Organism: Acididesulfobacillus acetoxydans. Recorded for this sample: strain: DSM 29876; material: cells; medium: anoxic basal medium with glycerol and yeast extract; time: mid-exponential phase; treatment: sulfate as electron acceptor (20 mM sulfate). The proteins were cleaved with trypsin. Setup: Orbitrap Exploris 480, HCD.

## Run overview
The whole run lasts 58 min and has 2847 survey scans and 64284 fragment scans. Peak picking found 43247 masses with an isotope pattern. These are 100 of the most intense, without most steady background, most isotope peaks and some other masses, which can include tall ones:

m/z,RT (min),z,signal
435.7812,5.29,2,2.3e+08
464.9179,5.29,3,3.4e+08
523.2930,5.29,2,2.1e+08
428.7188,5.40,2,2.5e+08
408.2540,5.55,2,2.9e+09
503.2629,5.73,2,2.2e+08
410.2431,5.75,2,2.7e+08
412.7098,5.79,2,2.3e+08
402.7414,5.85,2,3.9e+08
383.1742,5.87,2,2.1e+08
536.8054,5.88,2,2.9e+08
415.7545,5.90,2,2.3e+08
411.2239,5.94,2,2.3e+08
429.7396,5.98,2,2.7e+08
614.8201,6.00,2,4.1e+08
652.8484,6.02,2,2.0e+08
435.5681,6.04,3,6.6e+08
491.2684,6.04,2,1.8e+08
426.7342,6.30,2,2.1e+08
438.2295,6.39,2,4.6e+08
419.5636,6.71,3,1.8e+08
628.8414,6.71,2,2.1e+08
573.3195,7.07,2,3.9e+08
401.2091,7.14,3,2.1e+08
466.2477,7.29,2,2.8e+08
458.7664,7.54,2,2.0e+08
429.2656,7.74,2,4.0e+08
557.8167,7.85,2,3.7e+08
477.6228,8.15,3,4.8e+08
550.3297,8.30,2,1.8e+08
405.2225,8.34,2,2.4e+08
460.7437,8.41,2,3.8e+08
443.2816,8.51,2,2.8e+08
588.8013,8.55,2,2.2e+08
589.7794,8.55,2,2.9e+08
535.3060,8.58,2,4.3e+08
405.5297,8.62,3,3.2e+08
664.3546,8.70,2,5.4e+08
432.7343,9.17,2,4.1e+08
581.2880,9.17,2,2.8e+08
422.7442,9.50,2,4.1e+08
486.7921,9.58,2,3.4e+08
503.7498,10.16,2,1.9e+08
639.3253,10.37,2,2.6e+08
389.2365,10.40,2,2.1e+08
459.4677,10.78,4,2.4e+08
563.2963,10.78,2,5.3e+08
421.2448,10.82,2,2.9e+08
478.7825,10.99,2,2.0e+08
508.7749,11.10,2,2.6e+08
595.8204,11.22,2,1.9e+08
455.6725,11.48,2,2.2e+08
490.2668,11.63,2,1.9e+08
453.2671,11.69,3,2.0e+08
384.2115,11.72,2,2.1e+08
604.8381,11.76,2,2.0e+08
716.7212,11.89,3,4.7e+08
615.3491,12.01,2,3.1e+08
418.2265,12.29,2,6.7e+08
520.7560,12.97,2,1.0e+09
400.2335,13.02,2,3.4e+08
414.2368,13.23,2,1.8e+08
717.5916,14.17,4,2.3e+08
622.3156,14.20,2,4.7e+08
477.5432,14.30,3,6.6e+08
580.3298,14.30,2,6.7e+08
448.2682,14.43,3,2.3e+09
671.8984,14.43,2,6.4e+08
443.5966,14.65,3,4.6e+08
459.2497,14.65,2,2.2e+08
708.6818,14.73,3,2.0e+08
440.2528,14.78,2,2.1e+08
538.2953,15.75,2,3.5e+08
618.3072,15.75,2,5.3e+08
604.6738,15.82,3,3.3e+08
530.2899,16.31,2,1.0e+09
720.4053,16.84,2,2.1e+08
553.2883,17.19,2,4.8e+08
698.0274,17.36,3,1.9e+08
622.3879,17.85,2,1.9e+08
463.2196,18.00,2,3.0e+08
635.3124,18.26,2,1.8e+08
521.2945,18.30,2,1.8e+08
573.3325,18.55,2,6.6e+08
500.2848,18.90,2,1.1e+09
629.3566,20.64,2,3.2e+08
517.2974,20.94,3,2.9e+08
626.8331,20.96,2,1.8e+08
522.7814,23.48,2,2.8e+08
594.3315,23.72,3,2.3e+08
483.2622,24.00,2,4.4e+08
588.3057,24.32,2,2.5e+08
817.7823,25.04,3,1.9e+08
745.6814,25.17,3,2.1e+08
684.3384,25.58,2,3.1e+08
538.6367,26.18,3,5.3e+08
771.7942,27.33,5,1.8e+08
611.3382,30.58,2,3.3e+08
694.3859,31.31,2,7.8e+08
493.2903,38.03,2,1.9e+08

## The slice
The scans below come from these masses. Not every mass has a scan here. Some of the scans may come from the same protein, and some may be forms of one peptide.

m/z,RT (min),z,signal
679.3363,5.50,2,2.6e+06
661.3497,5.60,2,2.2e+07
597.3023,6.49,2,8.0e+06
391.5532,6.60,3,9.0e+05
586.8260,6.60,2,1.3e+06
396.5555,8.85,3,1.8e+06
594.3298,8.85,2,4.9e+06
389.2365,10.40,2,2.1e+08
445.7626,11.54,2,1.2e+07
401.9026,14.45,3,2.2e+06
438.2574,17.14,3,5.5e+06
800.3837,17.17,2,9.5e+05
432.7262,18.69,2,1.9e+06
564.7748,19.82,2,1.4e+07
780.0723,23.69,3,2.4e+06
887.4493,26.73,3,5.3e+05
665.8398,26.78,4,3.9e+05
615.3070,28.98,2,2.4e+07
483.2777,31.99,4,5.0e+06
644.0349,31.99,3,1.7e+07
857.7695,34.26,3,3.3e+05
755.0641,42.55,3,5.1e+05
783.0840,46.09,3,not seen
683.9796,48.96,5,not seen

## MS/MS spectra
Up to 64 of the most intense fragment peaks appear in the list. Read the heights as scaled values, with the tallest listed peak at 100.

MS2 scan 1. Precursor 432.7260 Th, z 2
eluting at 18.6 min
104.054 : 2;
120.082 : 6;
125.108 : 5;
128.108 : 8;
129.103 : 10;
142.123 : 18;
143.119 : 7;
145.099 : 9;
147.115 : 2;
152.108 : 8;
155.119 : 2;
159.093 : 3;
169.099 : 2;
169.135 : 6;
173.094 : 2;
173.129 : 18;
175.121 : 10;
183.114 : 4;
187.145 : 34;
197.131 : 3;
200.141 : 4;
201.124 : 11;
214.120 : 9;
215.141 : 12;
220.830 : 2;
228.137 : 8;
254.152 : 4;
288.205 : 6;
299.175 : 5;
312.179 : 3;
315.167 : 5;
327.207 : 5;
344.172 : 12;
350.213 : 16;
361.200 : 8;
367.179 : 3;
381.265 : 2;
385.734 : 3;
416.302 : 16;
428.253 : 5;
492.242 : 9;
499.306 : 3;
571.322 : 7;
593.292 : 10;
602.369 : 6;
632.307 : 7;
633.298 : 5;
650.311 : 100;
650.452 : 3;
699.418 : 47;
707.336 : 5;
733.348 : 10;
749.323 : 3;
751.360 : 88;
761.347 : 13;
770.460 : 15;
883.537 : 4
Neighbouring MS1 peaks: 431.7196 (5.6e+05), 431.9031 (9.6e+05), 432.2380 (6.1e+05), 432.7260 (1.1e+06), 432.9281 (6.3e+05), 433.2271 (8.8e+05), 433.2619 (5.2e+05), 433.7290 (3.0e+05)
Fragment matches: 175.121 = y1, 361.200 = y2, 492.242 = y3, 593.292 = y4, 650.311 = y5, 751.360 = y6, 215.141 = b2, 344.172 = y2-NH3, 632.307 = y5-H2O, 733.348 = y6-H2O, 367.179 = y6-H2O++, 197.131 = b2-H2O, 254.152 = b3-H2O, 187.145 = a2, 104.054 = immonium M, 159.093 = immonium W
First choice: LTGTMWR
Probability: 0.99
From: Probable septum site-determining protein MinC (minC, A0A8S0WKK3)
Probably mixed in: VTVNLAPADLRK (3+), giving 147.115 = y1, 201.124 = b2, 416.302 = y3, 602.369 = y5, 699.418 = y6, 770.460 = y7, 883.537 = y8

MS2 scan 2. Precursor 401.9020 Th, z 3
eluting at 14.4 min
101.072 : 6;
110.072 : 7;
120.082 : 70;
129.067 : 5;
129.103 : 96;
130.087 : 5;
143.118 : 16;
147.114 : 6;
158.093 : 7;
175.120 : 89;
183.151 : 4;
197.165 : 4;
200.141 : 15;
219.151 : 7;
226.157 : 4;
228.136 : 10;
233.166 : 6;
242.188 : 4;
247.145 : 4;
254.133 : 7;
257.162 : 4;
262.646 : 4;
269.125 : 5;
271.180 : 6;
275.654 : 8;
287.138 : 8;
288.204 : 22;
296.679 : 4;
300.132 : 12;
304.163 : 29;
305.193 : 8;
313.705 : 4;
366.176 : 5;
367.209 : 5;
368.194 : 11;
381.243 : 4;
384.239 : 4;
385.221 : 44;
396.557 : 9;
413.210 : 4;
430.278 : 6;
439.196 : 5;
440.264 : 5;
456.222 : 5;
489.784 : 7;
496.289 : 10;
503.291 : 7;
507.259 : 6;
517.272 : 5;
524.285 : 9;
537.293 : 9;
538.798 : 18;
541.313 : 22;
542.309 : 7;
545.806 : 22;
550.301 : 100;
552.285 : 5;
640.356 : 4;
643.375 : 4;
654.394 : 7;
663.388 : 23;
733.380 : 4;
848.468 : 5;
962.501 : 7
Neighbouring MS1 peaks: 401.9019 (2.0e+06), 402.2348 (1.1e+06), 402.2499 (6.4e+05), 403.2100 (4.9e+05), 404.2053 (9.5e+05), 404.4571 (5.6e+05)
Fragment matches: 175.120 = y1, 304.163 = y2, 550.301 = y4, 275.654 = y4++, 663.388 = y5, 848.468 = y7, 962.501 = y8, 545.806 = y9++, 242.188 = b2, 541.313 = b5, 654.394 = b6, 158.093 = y1-NH3, 287.138 = y2-NH3, 385.221 = y3-H2O, 537.293 = y9-NH3++, 524.285 = b5-NH3, 262.646 = b5-NH3++, 219.151 = internal FV-CO, 247.145 = internal FV, 300.132 = internal NGQ, 101.072 = immonium Q, 120.082 = immonium F
First choice: IKNGQLFVER
Probability: 0.99
From: Probable septum site-determining protein MinC (minC, A0A8S0WKK3)

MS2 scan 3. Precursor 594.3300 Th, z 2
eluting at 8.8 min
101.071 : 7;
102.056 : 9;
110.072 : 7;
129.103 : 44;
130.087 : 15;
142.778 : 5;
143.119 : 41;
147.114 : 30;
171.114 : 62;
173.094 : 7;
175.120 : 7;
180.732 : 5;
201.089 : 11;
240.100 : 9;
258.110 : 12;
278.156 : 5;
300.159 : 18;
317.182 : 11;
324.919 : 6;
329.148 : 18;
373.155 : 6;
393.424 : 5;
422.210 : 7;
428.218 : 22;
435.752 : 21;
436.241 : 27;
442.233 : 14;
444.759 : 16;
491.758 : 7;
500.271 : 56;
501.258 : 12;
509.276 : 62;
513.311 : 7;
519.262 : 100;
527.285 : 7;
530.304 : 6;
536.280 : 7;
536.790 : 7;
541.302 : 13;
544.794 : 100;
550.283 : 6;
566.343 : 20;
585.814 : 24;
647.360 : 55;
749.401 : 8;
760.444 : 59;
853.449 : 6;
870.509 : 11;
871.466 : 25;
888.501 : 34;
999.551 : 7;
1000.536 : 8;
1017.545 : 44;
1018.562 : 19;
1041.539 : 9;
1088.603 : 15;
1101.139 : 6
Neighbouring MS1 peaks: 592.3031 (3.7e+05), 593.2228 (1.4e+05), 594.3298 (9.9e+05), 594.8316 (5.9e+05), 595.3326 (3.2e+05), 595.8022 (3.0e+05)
Fragment matches: 147.114 = y1, 278.156 = y2, 422.210 = y4, 519.262 = y5, 647.360 = y6, 760.444 = y7, 888.501 = y8, 444.759 = y8++, 1017.545 = y9, 509.276 = y9++, 544.794 = y10++, 171.114 = b2, 300.159 = b3, 428.218 = b4, 541.302 = b5, 1041.539 = b10, 129.103 = y1-H2O, 130.087 = y1-NH3, 501.258 = y5-H2O, 871.466 = y8-NH3, 435.752 = y8-H2O++, 436.241 = y8-NH3++, 500.271 = y9-H2O++, 536.280 = y10-NH3++, 143.119 = a2, 585.814 = precursor-NH3++, 173.094 = internal AE-CO, 201.089 = internal AE, 240.100 = internal EQ-H2O, 258.110 = internal EQ, 329.148 = internal AEQ, 373.155 = internal PSGM, 442.233 = internal AEQL, 101.071 = immonium Q, 102.056 = immonium E
First choice: VAEQLKPSGMK
Probability: 0.99
From: N-acetylmuramoyl-L-alanine amidase (DEACI_0509, A0A8S0Y1S1)

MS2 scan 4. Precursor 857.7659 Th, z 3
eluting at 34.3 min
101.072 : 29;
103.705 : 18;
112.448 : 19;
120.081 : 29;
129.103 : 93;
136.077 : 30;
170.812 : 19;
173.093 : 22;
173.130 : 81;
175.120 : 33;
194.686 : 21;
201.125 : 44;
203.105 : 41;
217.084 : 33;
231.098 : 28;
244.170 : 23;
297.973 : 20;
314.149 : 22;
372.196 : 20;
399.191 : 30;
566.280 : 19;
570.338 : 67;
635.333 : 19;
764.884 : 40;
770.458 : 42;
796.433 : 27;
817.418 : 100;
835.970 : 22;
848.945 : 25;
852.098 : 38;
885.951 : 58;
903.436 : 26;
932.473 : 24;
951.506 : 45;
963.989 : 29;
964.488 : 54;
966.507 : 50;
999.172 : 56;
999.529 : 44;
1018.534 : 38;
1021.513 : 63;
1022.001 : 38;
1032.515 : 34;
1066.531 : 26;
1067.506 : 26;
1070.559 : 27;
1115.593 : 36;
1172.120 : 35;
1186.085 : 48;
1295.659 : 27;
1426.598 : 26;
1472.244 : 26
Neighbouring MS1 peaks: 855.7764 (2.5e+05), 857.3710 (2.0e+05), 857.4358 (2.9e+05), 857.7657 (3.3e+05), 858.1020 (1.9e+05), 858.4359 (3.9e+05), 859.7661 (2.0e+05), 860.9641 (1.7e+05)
Fragment matches: 175.120 = y1, 570.338 = y5, 770.458 = y7, 764.884 = y14++, 885.951 = y16++, 963.989 = y18++, 1021.513 = y19++, 1186.085 = y22++, 201.125 = b2, 399.191 = b4-H2O, 173.130 = a2, 852.098 = precursor-NH3+++, 120.081 = immonium F, 964.488 = y18++ isotope
First choice: SISELDGVELFSNSDAHSLPNIAR
Probability: 0.90
From: DNA helicase II (DEACI_2538, A0A8S0WPQ5)

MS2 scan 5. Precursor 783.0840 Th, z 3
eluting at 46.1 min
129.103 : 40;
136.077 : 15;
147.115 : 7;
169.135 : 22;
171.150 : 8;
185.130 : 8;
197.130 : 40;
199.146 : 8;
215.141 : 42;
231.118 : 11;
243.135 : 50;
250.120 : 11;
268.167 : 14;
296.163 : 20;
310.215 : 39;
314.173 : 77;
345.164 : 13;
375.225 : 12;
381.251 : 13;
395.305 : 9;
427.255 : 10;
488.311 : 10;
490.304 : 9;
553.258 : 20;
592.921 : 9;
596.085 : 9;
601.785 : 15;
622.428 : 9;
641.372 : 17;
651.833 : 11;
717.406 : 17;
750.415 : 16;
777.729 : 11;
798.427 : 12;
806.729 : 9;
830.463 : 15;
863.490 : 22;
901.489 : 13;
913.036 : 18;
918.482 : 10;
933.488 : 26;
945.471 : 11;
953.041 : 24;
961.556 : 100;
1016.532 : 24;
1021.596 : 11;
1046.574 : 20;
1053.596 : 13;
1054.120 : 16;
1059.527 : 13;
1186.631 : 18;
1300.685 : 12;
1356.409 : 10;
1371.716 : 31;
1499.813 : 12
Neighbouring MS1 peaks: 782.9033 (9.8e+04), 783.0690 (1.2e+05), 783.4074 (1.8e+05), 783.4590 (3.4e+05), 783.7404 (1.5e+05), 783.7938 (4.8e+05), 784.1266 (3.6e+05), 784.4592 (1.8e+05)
Fragment matches: none made
First choice: not identified
Some peaks fit a peptide that may have been co-isolated: ELALPVILKANGLDALNDLVEK (3+), giving 243.135 = b2, 314.173 = b3, 375.225 = y3, 427.255 = b4, 488.311 = y4, 830.463 = y7, 1016.532 = y9, 1186.631 = y11, 1371.716 = y13, 1499.813 = y14

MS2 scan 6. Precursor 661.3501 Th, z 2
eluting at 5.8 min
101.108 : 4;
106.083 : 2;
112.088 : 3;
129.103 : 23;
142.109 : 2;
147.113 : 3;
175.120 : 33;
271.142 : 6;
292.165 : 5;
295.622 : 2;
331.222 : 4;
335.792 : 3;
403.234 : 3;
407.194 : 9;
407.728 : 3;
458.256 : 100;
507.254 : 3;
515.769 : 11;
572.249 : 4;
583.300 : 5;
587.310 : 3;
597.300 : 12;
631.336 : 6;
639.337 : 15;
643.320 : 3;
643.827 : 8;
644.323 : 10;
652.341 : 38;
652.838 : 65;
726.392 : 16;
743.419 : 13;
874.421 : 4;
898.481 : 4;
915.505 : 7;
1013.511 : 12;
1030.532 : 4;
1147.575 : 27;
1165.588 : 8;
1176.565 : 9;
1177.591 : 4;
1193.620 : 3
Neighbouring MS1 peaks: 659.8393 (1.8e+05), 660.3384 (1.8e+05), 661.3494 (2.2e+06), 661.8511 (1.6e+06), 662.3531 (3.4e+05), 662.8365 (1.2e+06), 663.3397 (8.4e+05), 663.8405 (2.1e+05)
Fragment matches: 175.120 = y1, 403.234 = y3, 743.419 = y6, 407.728 = y7++, 915.505 = y8, 458.256 = y8++, 1030.532 = y9, 515.769 = y9++, 597.300 = y10++, 292.165 = b2, 407.194 = b3, 1147.575 = b10, 726.392 = y6-NH3, 898.481 = y8-NH3, 1013.511 = y9-NH3, 507.254 = y9-NH3++, 1176.565 = y10-NH3, 101.108 = a1, 652.341 = precursor-H2O++, 652.838 = precursor-NH3++, 112.088 = immonium R-NH3
First choice: KYDTAPSRVER
Probability: 0.99
From: Stage 0 sporulation protein A homolog (DEACI_1839, A0A8S0XBF9)

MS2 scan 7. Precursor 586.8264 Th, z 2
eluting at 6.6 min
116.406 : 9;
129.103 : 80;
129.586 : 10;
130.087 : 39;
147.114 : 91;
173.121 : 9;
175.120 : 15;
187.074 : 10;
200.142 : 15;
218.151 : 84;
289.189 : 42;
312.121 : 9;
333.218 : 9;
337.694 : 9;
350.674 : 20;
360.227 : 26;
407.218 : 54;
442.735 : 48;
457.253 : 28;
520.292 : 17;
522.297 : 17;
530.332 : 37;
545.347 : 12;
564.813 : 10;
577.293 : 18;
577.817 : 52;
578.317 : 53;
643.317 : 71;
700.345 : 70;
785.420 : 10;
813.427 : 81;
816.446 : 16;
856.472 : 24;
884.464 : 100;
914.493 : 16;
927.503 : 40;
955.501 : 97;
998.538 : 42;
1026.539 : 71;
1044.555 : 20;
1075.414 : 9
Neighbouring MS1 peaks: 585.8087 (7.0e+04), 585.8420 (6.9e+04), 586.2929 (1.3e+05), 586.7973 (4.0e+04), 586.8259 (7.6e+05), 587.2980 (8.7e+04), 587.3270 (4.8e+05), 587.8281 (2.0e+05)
Fragment matches: 147.114 = y1, 218.151 = y2, 289.189 = y3, 360.227 = y4, 530.332 = y6, 643.317 = b6, 700.345 = b7, 350.674 = b7++, 813.427 = b8, 407.218 = b8++, 884.464 = b9, 442.735 = b9++, 955.501 = b10, 1026.539 = b11, 129.103 = y1-H2O, 130.087 = y1-NH3, 200.142 = y2-H2O, 998.538 = y11-H2O, 856.472 = a9, 927.503 = a10, 577.817 = precursor-H2O++, 578.317 = precursor-NH3++
First choice: RTAAQDGLAAAK
Probability: 0.98
From: UPF0210 protein DEACI_1811 (DEACI_1811, A0A8S0W2Z5)

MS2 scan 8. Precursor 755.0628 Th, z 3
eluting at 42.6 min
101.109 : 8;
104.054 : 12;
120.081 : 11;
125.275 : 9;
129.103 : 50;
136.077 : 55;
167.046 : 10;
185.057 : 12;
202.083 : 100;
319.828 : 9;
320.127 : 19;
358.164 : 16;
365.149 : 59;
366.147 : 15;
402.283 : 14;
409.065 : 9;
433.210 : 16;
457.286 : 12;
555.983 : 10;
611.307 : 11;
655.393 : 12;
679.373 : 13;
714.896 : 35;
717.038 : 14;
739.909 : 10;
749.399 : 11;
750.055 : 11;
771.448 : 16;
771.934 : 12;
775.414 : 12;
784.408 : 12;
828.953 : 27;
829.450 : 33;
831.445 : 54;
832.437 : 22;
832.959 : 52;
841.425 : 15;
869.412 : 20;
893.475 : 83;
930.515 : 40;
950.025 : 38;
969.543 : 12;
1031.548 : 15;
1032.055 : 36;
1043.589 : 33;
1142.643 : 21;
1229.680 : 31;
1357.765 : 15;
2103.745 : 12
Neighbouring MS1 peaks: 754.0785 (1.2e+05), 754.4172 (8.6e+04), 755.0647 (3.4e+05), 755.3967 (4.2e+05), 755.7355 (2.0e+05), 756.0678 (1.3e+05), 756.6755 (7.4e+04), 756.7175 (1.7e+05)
Fragment matches: 402.283 = y3, 831.445 = y7, 930.515 = y8, 1043.589 = y9, 1142.643 = y10, 1229.680 = y11, 1357.765 = y12, 679.373 = y12++, 714.896 = y13++, 771.448 = y14++, 828.953 = y15++, 893.475 = y16++, 950.025 = y17++, 1031.548 = y18++, 202.083 = b2, 365.149 = b3, 129.103 = y1-H2O, 185.057 = b2-NH3, 749.399 = precursor-NH3+++, 358.164 = internal LED, 101.109 = immonium K, 136.077 = immonium Y, 829.450 = y15++ isotope
First choice: SNYLEDLAQSVIVGQEDRVK
Probability: 0.99
From: Dimethylamine corrinoid protein 1 (DEACI_1254, A0A8S0WWY6)

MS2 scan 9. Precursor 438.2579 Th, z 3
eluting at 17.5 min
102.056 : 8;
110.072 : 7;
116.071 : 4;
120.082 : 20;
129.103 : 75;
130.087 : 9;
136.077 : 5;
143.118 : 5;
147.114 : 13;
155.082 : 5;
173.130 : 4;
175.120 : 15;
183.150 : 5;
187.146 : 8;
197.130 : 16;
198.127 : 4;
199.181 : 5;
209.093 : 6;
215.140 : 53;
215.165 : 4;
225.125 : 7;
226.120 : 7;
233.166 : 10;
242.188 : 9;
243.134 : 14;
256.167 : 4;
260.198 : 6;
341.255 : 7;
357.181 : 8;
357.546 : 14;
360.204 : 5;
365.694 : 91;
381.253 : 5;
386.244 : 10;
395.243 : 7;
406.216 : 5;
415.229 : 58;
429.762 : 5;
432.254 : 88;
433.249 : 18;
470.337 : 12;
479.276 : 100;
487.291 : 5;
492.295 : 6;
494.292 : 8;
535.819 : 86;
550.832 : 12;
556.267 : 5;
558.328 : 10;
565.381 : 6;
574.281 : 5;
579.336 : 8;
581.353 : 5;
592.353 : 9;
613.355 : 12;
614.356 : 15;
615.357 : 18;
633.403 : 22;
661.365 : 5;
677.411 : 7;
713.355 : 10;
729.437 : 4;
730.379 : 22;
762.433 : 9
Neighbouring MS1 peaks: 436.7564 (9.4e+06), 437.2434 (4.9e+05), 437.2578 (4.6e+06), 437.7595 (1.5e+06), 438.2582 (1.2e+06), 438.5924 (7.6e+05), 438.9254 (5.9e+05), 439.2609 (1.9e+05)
Fragment matches: 175.120 = y1, 730.379 = y6, 365.694 = y6++, 415.229 = y7++, 479.276 = y8++, 535.819 = y9++, 357.546 = y9+++, 395.243 = y10+++, 243.134 = b2, 713.355 = y6-NH3, 357.181 = y6-NH3++, 225.125 = b2-H2O, 102.056 = a1, 215.140 = a2, 432.254 = precursor-H2O+++, 155.082 = internal PG, 197.130 = internal VP, 242.188 = internal IK, 341.255 = internal IKV, 556.267 = internal PGMNR
First choice: ELIKVPGMNRR
Probability: 0.99
From: N-acetylmuramoyl-L-alanine amidase (DEACI_0509, A0A8S0Y1S1)

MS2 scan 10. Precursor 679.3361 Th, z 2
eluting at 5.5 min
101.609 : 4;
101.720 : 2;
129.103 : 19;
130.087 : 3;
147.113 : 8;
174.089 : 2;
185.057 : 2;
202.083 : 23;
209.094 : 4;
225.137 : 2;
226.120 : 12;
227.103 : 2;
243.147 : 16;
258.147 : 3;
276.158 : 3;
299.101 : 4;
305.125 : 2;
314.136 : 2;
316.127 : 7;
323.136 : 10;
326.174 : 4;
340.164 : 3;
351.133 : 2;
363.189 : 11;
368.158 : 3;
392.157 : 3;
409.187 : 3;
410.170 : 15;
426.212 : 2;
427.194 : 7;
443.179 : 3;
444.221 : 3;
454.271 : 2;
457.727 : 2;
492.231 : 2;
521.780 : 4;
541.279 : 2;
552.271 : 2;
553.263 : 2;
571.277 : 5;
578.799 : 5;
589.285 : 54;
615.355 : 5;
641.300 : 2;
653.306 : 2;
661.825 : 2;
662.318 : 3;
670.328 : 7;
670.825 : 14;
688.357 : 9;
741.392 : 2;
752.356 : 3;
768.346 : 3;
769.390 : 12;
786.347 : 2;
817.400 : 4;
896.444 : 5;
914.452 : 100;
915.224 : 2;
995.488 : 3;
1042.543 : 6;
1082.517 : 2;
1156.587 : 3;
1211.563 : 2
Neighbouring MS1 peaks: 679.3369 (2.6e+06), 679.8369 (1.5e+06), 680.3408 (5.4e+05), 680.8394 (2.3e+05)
Fragment matches: 147.113 = y1, 276.158 = y2, 363.189 = y3, 492.231 = y4, 589.285 = y5, 688.357 = y6, 817.400 = y7, 914.452 = y8, 457.727 = y8++, 1042.543 = y9, 521.780 = y9++, 1156.587 = y10, 578.799 = y10++, 202.083 = b2, 316.127 = b3, 444.221 = b4, 541.279 = b5, 670.328 = b6, 769.390 = b7, 995.488 = b9, 1082.517 = b10, 1211.563 = b11, 129.103 = y1-H2O, 130.087 = y1-NH3, 258.147 = y2-H2O, 571.277 = y5-H2O, 896.444 = y8-H2O, 185.057 = b2-NH3, 299.101 = b3-NH3, 426.212 = b4-H2O, 427.194 = b4-NH3, 752.356 = b7-NH3, 174.089 = a2, 741.392 = a7, 670.825 = precursor-NH3++, 209.094 = internal PE-H2O, 227.103 = internal PE, 243.147 = internal NK, 314.136 = internal PES, 326.174 = internal PEV, 443.179 = internal PESE, 454.271 = internal KPEV, 552.271 = internal PEVPE
First choice: SNNKPEVPESEK
Probability: 0.99
From: Small, acid-soluble spore proteins, alpha/beta type (DEACI_2341, A0A8S0WP44)

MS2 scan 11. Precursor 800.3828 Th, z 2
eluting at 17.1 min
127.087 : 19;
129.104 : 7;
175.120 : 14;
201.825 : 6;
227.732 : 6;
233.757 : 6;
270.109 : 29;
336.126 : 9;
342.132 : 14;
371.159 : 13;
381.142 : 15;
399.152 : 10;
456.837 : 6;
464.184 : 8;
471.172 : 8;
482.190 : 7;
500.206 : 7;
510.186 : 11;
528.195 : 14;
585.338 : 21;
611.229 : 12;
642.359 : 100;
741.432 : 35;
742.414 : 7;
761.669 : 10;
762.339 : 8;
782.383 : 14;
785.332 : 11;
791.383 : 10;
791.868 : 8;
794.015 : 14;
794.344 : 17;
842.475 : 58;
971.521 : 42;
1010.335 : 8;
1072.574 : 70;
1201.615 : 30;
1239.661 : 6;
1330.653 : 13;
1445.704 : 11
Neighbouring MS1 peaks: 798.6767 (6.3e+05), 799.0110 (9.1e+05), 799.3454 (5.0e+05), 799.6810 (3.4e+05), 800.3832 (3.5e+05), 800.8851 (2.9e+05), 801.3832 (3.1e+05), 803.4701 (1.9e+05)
Fragment matches: 175.120 = y1, 585.338 = y5, 642.359 = y6, 741.432 = y7, 842.475 = y8, 971.521 = y9, 1072.574 = y10, 1201.615 = y11, 1330.653 = y12, 270.109 = b3, 399.152 = b4, 528.195 = b5, 381.142 = b4-H2O, 510.186 = b5-H2O, 611.229 = b6-H2O, 127.087 = a2, 371.159 = a4, 791.383 = precursor-H2O++, 791.868 = precursor-NH3++, 342.132 = internal PDE, 471.172 = internal PDEE
First choice: GPDEETETVGPEIAR
Probability: 0.99
From: Probable septum site-determining protein MinC (minC, A0A8S0WKK3)

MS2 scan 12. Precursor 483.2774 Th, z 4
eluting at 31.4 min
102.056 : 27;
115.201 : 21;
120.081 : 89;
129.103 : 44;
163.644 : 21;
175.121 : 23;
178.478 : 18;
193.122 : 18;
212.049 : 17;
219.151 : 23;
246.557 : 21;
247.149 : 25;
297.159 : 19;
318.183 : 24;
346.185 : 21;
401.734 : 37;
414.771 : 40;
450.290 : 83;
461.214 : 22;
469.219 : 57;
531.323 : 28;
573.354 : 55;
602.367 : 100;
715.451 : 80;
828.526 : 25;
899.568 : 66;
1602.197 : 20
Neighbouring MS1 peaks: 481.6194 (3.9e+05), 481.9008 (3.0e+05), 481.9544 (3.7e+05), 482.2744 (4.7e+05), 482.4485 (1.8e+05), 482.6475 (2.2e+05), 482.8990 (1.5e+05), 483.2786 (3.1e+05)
Fragment matches: 175.121 = y1, 531.323 = y4, 602.367 = y5, 715.451 = y6, 828.526 = y7, 414.771 = y7++, 899.568 = y8, 450.290 = y8++, 573.354 = y10++, 318.183 = internal FVA, 102.056 = immonium E, 120.081 = immonium F
First choice: QKPTNSEFVALLADKLR
Probability: 0.90
From: Stage 0 sporulation protein A homolog (DEACI_1839, A0A8S0XBF9)

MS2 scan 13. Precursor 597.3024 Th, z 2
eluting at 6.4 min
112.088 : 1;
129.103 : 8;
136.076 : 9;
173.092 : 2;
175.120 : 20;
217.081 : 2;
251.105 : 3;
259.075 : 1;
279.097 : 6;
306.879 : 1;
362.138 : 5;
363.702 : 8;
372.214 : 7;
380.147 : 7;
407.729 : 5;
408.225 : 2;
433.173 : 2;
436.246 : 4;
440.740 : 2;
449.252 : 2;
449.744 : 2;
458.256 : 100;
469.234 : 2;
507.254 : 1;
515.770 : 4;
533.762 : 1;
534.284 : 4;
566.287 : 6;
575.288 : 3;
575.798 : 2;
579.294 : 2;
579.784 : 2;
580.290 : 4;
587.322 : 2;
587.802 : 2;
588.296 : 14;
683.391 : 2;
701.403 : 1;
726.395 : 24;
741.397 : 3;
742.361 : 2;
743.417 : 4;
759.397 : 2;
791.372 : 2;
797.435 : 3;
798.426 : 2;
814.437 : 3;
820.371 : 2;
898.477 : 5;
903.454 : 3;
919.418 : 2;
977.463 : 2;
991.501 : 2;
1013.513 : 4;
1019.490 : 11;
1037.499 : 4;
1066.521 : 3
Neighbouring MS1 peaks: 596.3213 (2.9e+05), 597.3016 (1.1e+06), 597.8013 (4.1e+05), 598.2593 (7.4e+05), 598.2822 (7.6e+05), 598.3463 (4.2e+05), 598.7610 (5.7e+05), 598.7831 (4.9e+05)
Against scan 6, this peptide measures about 128.10 Da lighter. The peaks in common include that scan's y1, y6, y7++, y8++ and y9++. Moved by the same mass: scan 6's b3 to 279.097 (b2 here), b10 to 1019.490 (b9 here).
Fragment matches: 175.120 = y1, 743.417 = y6, 372.214 = y6++, 407.729 = y7++, 458.256 = y8++, 515.770 = y9++, 279.097 = b2, 380.147 = b3, 791.372 = b7, 1019.490 = b9, 726.395 = y6-NH3, 363.702 = y6-NH3++, 797.435 = y7-NH3, 898.477 = y8-NH3, 449.252 = y8-H2O++, 449.744 = y8-NH3++, 1013.513 = y9-NH3, 507.254 = y9-NH3++, 362.138 = b3-H2O, 433.173 = b4-H2O, 251.105 = a2, 588.296 = precursor-H2O++, 173.092 = internal TA, 217.081 = internal DT, 112.088 = immonium R-NH3, 136.076 = immonium Y
First choice: YDTAPSRVER
Probability: 0.99
From: Stage 0 sporulation protein A homolog (DEACI_1839, A0A8S0XBF9)

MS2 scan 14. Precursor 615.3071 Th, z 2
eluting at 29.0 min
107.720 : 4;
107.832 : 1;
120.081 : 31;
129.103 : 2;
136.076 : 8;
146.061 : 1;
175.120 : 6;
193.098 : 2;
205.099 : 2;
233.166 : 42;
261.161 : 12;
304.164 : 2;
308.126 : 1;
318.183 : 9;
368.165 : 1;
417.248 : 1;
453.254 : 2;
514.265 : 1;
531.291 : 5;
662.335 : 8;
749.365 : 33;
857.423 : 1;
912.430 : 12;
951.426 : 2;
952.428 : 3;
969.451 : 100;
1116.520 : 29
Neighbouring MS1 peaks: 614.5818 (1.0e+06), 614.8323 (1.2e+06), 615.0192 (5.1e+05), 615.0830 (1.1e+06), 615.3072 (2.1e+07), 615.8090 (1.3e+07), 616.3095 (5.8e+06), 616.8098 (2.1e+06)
Fragment matches: 175.120 = y1, 304.164 = y2, 417.248 = y3, 531.291 = y4, 662.335 = y5, 749.365 = y6, 912.430 = y7, 969.451 = y8, 1116.520 = y9, 261.161 = b2, 318.183 = b3, 514.265 = y4-NH3, 952.428 = y8-NH3, 233.166 = a2, 205.099 = internal FG, 308.126 = internal GYS, 368.165 = internal FGY, 120.081 = immonium F, 136.076 = immonium Y
First choice: IFGYSMNIER
Probability: 0.99
From: Stage 0 sporulation protein A homolog (DEACI_1839, A0A8S0XBF9)

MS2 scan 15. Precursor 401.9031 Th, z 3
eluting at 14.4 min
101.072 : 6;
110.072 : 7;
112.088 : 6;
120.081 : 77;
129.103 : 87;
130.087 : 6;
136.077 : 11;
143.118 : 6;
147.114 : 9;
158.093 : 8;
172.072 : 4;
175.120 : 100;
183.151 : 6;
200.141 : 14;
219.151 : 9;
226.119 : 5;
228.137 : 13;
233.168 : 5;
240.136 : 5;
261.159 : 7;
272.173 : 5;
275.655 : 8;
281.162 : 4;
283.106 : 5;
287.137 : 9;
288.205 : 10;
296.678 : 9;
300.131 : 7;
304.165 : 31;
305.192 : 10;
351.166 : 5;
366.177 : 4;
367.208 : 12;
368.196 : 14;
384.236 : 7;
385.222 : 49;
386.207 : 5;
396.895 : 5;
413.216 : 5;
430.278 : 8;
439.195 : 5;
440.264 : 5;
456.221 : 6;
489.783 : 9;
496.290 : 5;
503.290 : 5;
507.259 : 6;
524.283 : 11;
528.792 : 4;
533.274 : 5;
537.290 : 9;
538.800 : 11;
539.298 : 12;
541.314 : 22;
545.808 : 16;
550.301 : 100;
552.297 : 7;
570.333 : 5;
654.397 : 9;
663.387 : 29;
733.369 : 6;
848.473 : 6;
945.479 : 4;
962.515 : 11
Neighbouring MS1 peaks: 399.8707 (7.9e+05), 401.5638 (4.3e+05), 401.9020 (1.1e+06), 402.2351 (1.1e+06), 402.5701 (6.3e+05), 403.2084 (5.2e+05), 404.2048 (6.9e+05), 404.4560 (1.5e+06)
Same precursor as scan 2 and at about the same time. Recurring here: that scan's y1, y2, y4, y4++, y5, y7, y8 and y9++.
Fragment matches: 175.120 = y1, 304.165 = y2, 550.301 = y4, 275.655 = y4++, 663.387 = y5, 848.473 = y7, 962.515 = y8, 545.808 = y9++, 541.314 = b5, 654.397 = b6, 158.093 = y1-NH3, 287.137 = y2-NH3, 385.222 = y3-H2O, 386.207 = y3-NH3, 533.274 = y4-NH3, 945.479 = y8-NH3, 537.290 = y9-NH3++, 524.283 = b5-NH3, 172.072 = internal NG, 300.131 = internal NGQ, 413.216 = internal NGQL, 101.072 = immonium Q, 112.088 = immonium R-NH3, 120.081 = immonium F
First choice: IKNGQLFVER
Probability: 0.99
From: Probable septum site-determining protein MinC (minC, A0A8S0WKK3)

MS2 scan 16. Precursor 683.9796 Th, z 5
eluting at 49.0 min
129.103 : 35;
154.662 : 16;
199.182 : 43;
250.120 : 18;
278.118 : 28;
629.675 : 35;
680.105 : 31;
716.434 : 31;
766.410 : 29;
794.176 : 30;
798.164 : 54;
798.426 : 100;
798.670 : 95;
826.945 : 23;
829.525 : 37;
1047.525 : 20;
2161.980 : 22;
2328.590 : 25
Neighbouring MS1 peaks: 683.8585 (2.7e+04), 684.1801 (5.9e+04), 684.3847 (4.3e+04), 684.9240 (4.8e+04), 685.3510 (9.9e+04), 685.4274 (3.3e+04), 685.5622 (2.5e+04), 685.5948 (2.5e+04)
Fragment matches: none made
First choice: no confident match

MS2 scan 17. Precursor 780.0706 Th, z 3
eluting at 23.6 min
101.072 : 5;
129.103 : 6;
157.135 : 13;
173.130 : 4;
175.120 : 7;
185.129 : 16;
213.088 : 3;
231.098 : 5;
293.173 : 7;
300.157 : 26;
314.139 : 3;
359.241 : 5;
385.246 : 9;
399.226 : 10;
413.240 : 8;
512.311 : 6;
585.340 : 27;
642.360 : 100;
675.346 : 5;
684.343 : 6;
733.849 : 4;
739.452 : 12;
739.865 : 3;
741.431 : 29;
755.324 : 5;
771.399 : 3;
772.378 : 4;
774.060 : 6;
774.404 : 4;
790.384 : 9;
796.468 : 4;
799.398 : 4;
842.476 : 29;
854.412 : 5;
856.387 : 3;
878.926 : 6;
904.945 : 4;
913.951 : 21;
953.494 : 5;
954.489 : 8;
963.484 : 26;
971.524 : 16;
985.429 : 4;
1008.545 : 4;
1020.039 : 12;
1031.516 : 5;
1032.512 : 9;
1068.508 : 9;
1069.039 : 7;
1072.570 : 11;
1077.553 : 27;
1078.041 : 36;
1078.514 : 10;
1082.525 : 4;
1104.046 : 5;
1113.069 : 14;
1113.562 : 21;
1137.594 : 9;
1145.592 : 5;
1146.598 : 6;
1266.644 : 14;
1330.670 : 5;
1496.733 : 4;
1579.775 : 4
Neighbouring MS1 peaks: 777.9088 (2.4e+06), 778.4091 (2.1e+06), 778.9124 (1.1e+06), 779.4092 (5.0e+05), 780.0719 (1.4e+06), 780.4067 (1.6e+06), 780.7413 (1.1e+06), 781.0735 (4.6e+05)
Compared with scan 11, the neutral mass is about 738.44 Da heavier. Recurring here: that scan's y1, y5, y6, y7, y8, y9, y10 and y12. Shifted by that mass: scan 11's b3 to 1008.545 (b10 here), b4 to 1137.594 (b11 here), b5 to 1266.644 (b12 here).
Fragment matches: 175.120 = y1, 359.241 = y3, 585.340 = y5, 293.173 = y5++, 642.360 = y6, 741.431 = y7, 842.476 = y8, 971.524 = y9, 1072.570 = y10, 1330.670 = y12, 913.951 = y17++, 963.484 = y18++, 1020.039 = y19++, 1077.553 = y20++, 1113.069 = y21++, 185.129 = b2, 300.157 = b3, 413.240 = b4, 512.311 = b5, 739.452 = b7, 796.468 = b8, 1008.545 = b10, 1137.594 = b11, 1266.644 = b12, 684.343 = b13++, 1496.733 = b14, 799.398 = b15++, 954.489 = y9-NH3, 904.945 = y17-H2O++, 1069.039 = y20-NH3++, 1104.046 = y21-H2O++, 675.346 = b13-H2O++, 739.865 = b14-H2O++, 1579.775 = b15-H2O, 790.384 = b15-H2O++, 157.135 = a2, 385.246 = a4, 774.060 = precursor-H2O+++, 774.404 = precursor-NH3+++, 213.088 = internal PD, 231.098 = internal ET, 399.226 = internal ADLV, 1113.562 = y21++ isotope
First choice: IADLVARGPDEETETVGPEIAR
Probability: 0.99
From: Probable septum site-determining protein MinC (minC, A0A8S0WKK3)

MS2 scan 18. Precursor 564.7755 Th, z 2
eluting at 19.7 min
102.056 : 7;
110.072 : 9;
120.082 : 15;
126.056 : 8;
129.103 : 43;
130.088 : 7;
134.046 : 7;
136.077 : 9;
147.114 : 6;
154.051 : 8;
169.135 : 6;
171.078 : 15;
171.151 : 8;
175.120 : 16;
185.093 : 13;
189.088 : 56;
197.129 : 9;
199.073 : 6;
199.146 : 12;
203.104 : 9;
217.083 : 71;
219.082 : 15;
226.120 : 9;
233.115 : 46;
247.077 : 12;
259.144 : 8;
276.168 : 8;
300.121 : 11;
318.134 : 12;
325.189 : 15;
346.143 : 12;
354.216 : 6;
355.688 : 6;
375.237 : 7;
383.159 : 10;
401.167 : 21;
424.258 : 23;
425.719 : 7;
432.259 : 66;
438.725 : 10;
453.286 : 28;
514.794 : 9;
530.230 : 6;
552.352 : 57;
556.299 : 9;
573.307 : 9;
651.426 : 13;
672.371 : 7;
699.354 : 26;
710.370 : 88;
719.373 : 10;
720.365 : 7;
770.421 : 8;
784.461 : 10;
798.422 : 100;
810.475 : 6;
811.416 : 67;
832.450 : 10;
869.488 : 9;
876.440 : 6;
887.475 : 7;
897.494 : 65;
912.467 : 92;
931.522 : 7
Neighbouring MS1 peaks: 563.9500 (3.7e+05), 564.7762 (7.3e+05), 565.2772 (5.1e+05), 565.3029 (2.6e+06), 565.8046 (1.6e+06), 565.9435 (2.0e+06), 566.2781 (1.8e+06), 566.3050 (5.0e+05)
Fragment matches: 175.120 = y1, 276.168 = y2, 375.237 = y3, 432.259 = y4, 710.370 = y6, 355.688 = y6++, 811.416 = y7, 912.467 = y8, 217.083 = b2, 318.134 = b3, 259.144 = y2-NH3, 199.073 = b2-H2O, 300.121 = b3-H2O, 401.167 = b4-H2O, 189.088 = a2, 185.093 = internal TT-H2O, 203.104 = internal TT, 102.056 = immonium E, 120.082 = immonium F
First choice: SETTFMGVTR
Probability: 0.99
From: 4Fe-4S ferredoxin-type iron-sulfur binding domain profile (DEACI_1461, A0A8S0X5C5)

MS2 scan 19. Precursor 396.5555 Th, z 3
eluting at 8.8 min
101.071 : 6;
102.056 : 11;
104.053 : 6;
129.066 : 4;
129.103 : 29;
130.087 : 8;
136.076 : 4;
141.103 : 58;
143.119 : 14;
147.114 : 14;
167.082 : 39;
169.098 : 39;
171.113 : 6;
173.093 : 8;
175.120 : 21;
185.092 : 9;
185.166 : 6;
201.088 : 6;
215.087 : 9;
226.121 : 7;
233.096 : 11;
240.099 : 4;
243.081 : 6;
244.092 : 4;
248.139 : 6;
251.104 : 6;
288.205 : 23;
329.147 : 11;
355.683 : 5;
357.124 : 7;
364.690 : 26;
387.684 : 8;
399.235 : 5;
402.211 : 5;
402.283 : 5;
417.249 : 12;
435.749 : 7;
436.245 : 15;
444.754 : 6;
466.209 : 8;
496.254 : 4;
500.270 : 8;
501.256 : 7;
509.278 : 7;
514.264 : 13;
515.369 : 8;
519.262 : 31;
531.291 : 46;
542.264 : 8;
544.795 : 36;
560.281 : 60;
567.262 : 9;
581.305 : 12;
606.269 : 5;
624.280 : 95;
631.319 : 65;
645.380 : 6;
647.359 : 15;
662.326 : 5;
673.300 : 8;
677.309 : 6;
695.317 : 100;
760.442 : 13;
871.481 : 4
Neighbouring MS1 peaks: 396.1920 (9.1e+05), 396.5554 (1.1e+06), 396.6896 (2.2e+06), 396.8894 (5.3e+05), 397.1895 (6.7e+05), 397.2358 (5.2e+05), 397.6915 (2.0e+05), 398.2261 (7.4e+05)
Same neutral mass as scan 3, in a different charge state and at about the same time. Recurring here: scan 3's b2, y1, y5, y6, y7, y8++, y9++ and y10++.
Fragment matches: 147.114 = y1, 519.262 = y5, 647.359 = y6, 760.442 = y7, 444.754 = y8++, 509.278 = y9++, 544.795 = y10++, 171.113 = b2, 129.103 = y1-H2O, 130.087 = y1-NH3, 501.256 = y5-H2O, 871.481 = y8-NH3, 435.749 = y8-H2O++, 436.245 = y8-NH3++, 500.270 = y9-H2O++, 143.119 = a2, 101.071 = immonium Q, 102.056 = immonium E, 104.053 = immonium M
First choice: VAEQLKPSGMK
Probability: 0.99
From: N-acetylmuramoyl-L-alanine amidase (DEACI_0509, A0A8S0Y1S1)

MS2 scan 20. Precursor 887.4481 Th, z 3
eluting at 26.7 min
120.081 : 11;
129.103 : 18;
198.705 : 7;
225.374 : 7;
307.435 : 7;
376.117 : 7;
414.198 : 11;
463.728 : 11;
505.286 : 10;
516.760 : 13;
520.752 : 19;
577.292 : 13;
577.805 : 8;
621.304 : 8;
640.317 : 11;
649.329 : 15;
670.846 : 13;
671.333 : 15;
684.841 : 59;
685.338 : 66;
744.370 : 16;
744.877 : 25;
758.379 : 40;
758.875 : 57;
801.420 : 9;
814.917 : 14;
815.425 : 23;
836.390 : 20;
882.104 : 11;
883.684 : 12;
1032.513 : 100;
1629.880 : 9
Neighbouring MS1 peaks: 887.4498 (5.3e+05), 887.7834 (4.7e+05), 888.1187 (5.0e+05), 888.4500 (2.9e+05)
Fragment matches: 505.286 = y5, 836.390 = y8, 1032.513 = y10, 516.760 = y10++, 414.198 = b9++, 463.728 = b10++, 520.752 = b12++, 577.292 = b13++, 649.329 = b15++, 684.841 = b16++, 758.379 = b17++, 814.917 = b18++, 129.103 = y1-H2O, 640.317 = b15-H2O++, 120.081 = immonium F, 685.338 = b16++ isotope, 758.875 = b17++ isotope, 815.425 = b18++ isotope
First choice: KGGAMASSHVGGLSGAFIPVSEDAGMVK
Probability: 0.90
From: UPF0210 protein DEACI_1811 (DEACI_1811, A0A8S0W2Z5)

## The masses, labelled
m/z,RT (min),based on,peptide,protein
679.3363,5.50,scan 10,SNNKPEVPESEK,"Small, acid-soluble spore proteins, alpha/beta type (A0A8S0WP44)"
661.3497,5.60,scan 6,KYDTAPSRVER,Stage 0 sporulation protein A homolog (A0A8S0XBF9)
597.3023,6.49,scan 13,YDTAPSRVER,Stage 0 sporulation protein A homolog (A0A8S0XBF9)
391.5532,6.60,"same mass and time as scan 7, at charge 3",RTAAQDGLAAAK,UPF0210 protein DEACI_1811 (A0A8S0W2Z5)
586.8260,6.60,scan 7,RTAAQDGLAAAK,UPF0210 protein DEACI_1811 (A0A8S0W2Z5)
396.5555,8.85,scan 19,VAEQLKPSGMK,N-acetylmuramoyl-L-alanine amidase (A0A8S0Y1S1)
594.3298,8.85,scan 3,VAEQLKPSGMK,N-acetylmuramoyl-L-alanine amidase (A0A8S0Y1S1)
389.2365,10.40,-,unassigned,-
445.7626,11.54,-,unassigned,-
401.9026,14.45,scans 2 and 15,IKNGQLFVER,minC
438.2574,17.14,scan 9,ELIKVPGMNRR,N-acetylmuramoyl-L-alanine amidase (A0A8S0Y1S1)
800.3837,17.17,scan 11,GPDEETETVGPEIAR,minC
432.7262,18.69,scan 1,LTGTMWR,minC
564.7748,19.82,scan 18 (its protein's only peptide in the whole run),SETTFMGVTR,4Fe-4S ferredoxin-type iron-sulfur binding domain profile (A0A8S0X5C5) (rests on one peptide)
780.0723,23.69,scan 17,IADLVARGPDEETETVGPEIAR,minC
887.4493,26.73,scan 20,KGGAMASSHVGGLSGAFIPVSEDAGMVK,UPF0210 protein DEACI_1811 (A0A8S0W2Z5)
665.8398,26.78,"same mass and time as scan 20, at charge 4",KGGAMASSHVGGLSGAFIPVSEDAGMVK,UPF0210 protein DEACI_1811 (A0A8S0W2Z5)
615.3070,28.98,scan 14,IFGYSMNIER,Stage 0 sporulation protein A homolog (A0A8S0XBF9)
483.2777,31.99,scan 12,QKPTNSEFVALLADKLR,Stage 0 sporulation protein A homolog (A0A8S0XBF9)
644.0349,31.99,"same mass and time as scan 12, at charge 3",QKPTNSEFVALLADKLR,Stage 0 sporulation protein A homolog (A0A8S0XBF9)
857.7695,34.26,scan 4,SISELDGVELFSNSDAHSLPNIAR,DNA helicase II (A0A8S0WPQ5)
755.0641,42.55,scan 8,SNYLEDLAQSVIVGQEDRVK,Dimethylamine corrinoid protein 1 (A0A8S0WWY6)
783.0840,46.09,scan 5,unassigned,-
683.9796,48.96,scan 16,unassigned,-

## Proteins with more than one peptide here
- Scans 1, 2, 11, 15 and 17: 4 peptides of Probable septum site-determining protein MinC (minC, A0A8S0WKK3). These scans cover residues 182-220 of its 224 residues.
- Scans 3, 9 and 19: 2 peptides of N-acetylmuramoyl-L-alanine amidase (DEACI_0509, A0A8S0Y1S1). These scans cover residues 81-91 and 170-180 of its 238 residues.
- Scans 6, 12, 13 and 14: 4 peptides of Stage 0 sporulation protein A homolog (DEACI_1839, A0A8S0XBF9). These scans cover residues 201-211 and 232-258 of its 264 residues.
- Scans 7 and 20: 2 peptides of UPF0210 protein DEACI_1811 (DEACI_1811, A0A8S0W2Z5). These scans cover residues 178-189 and 319-346 of its 455 residues.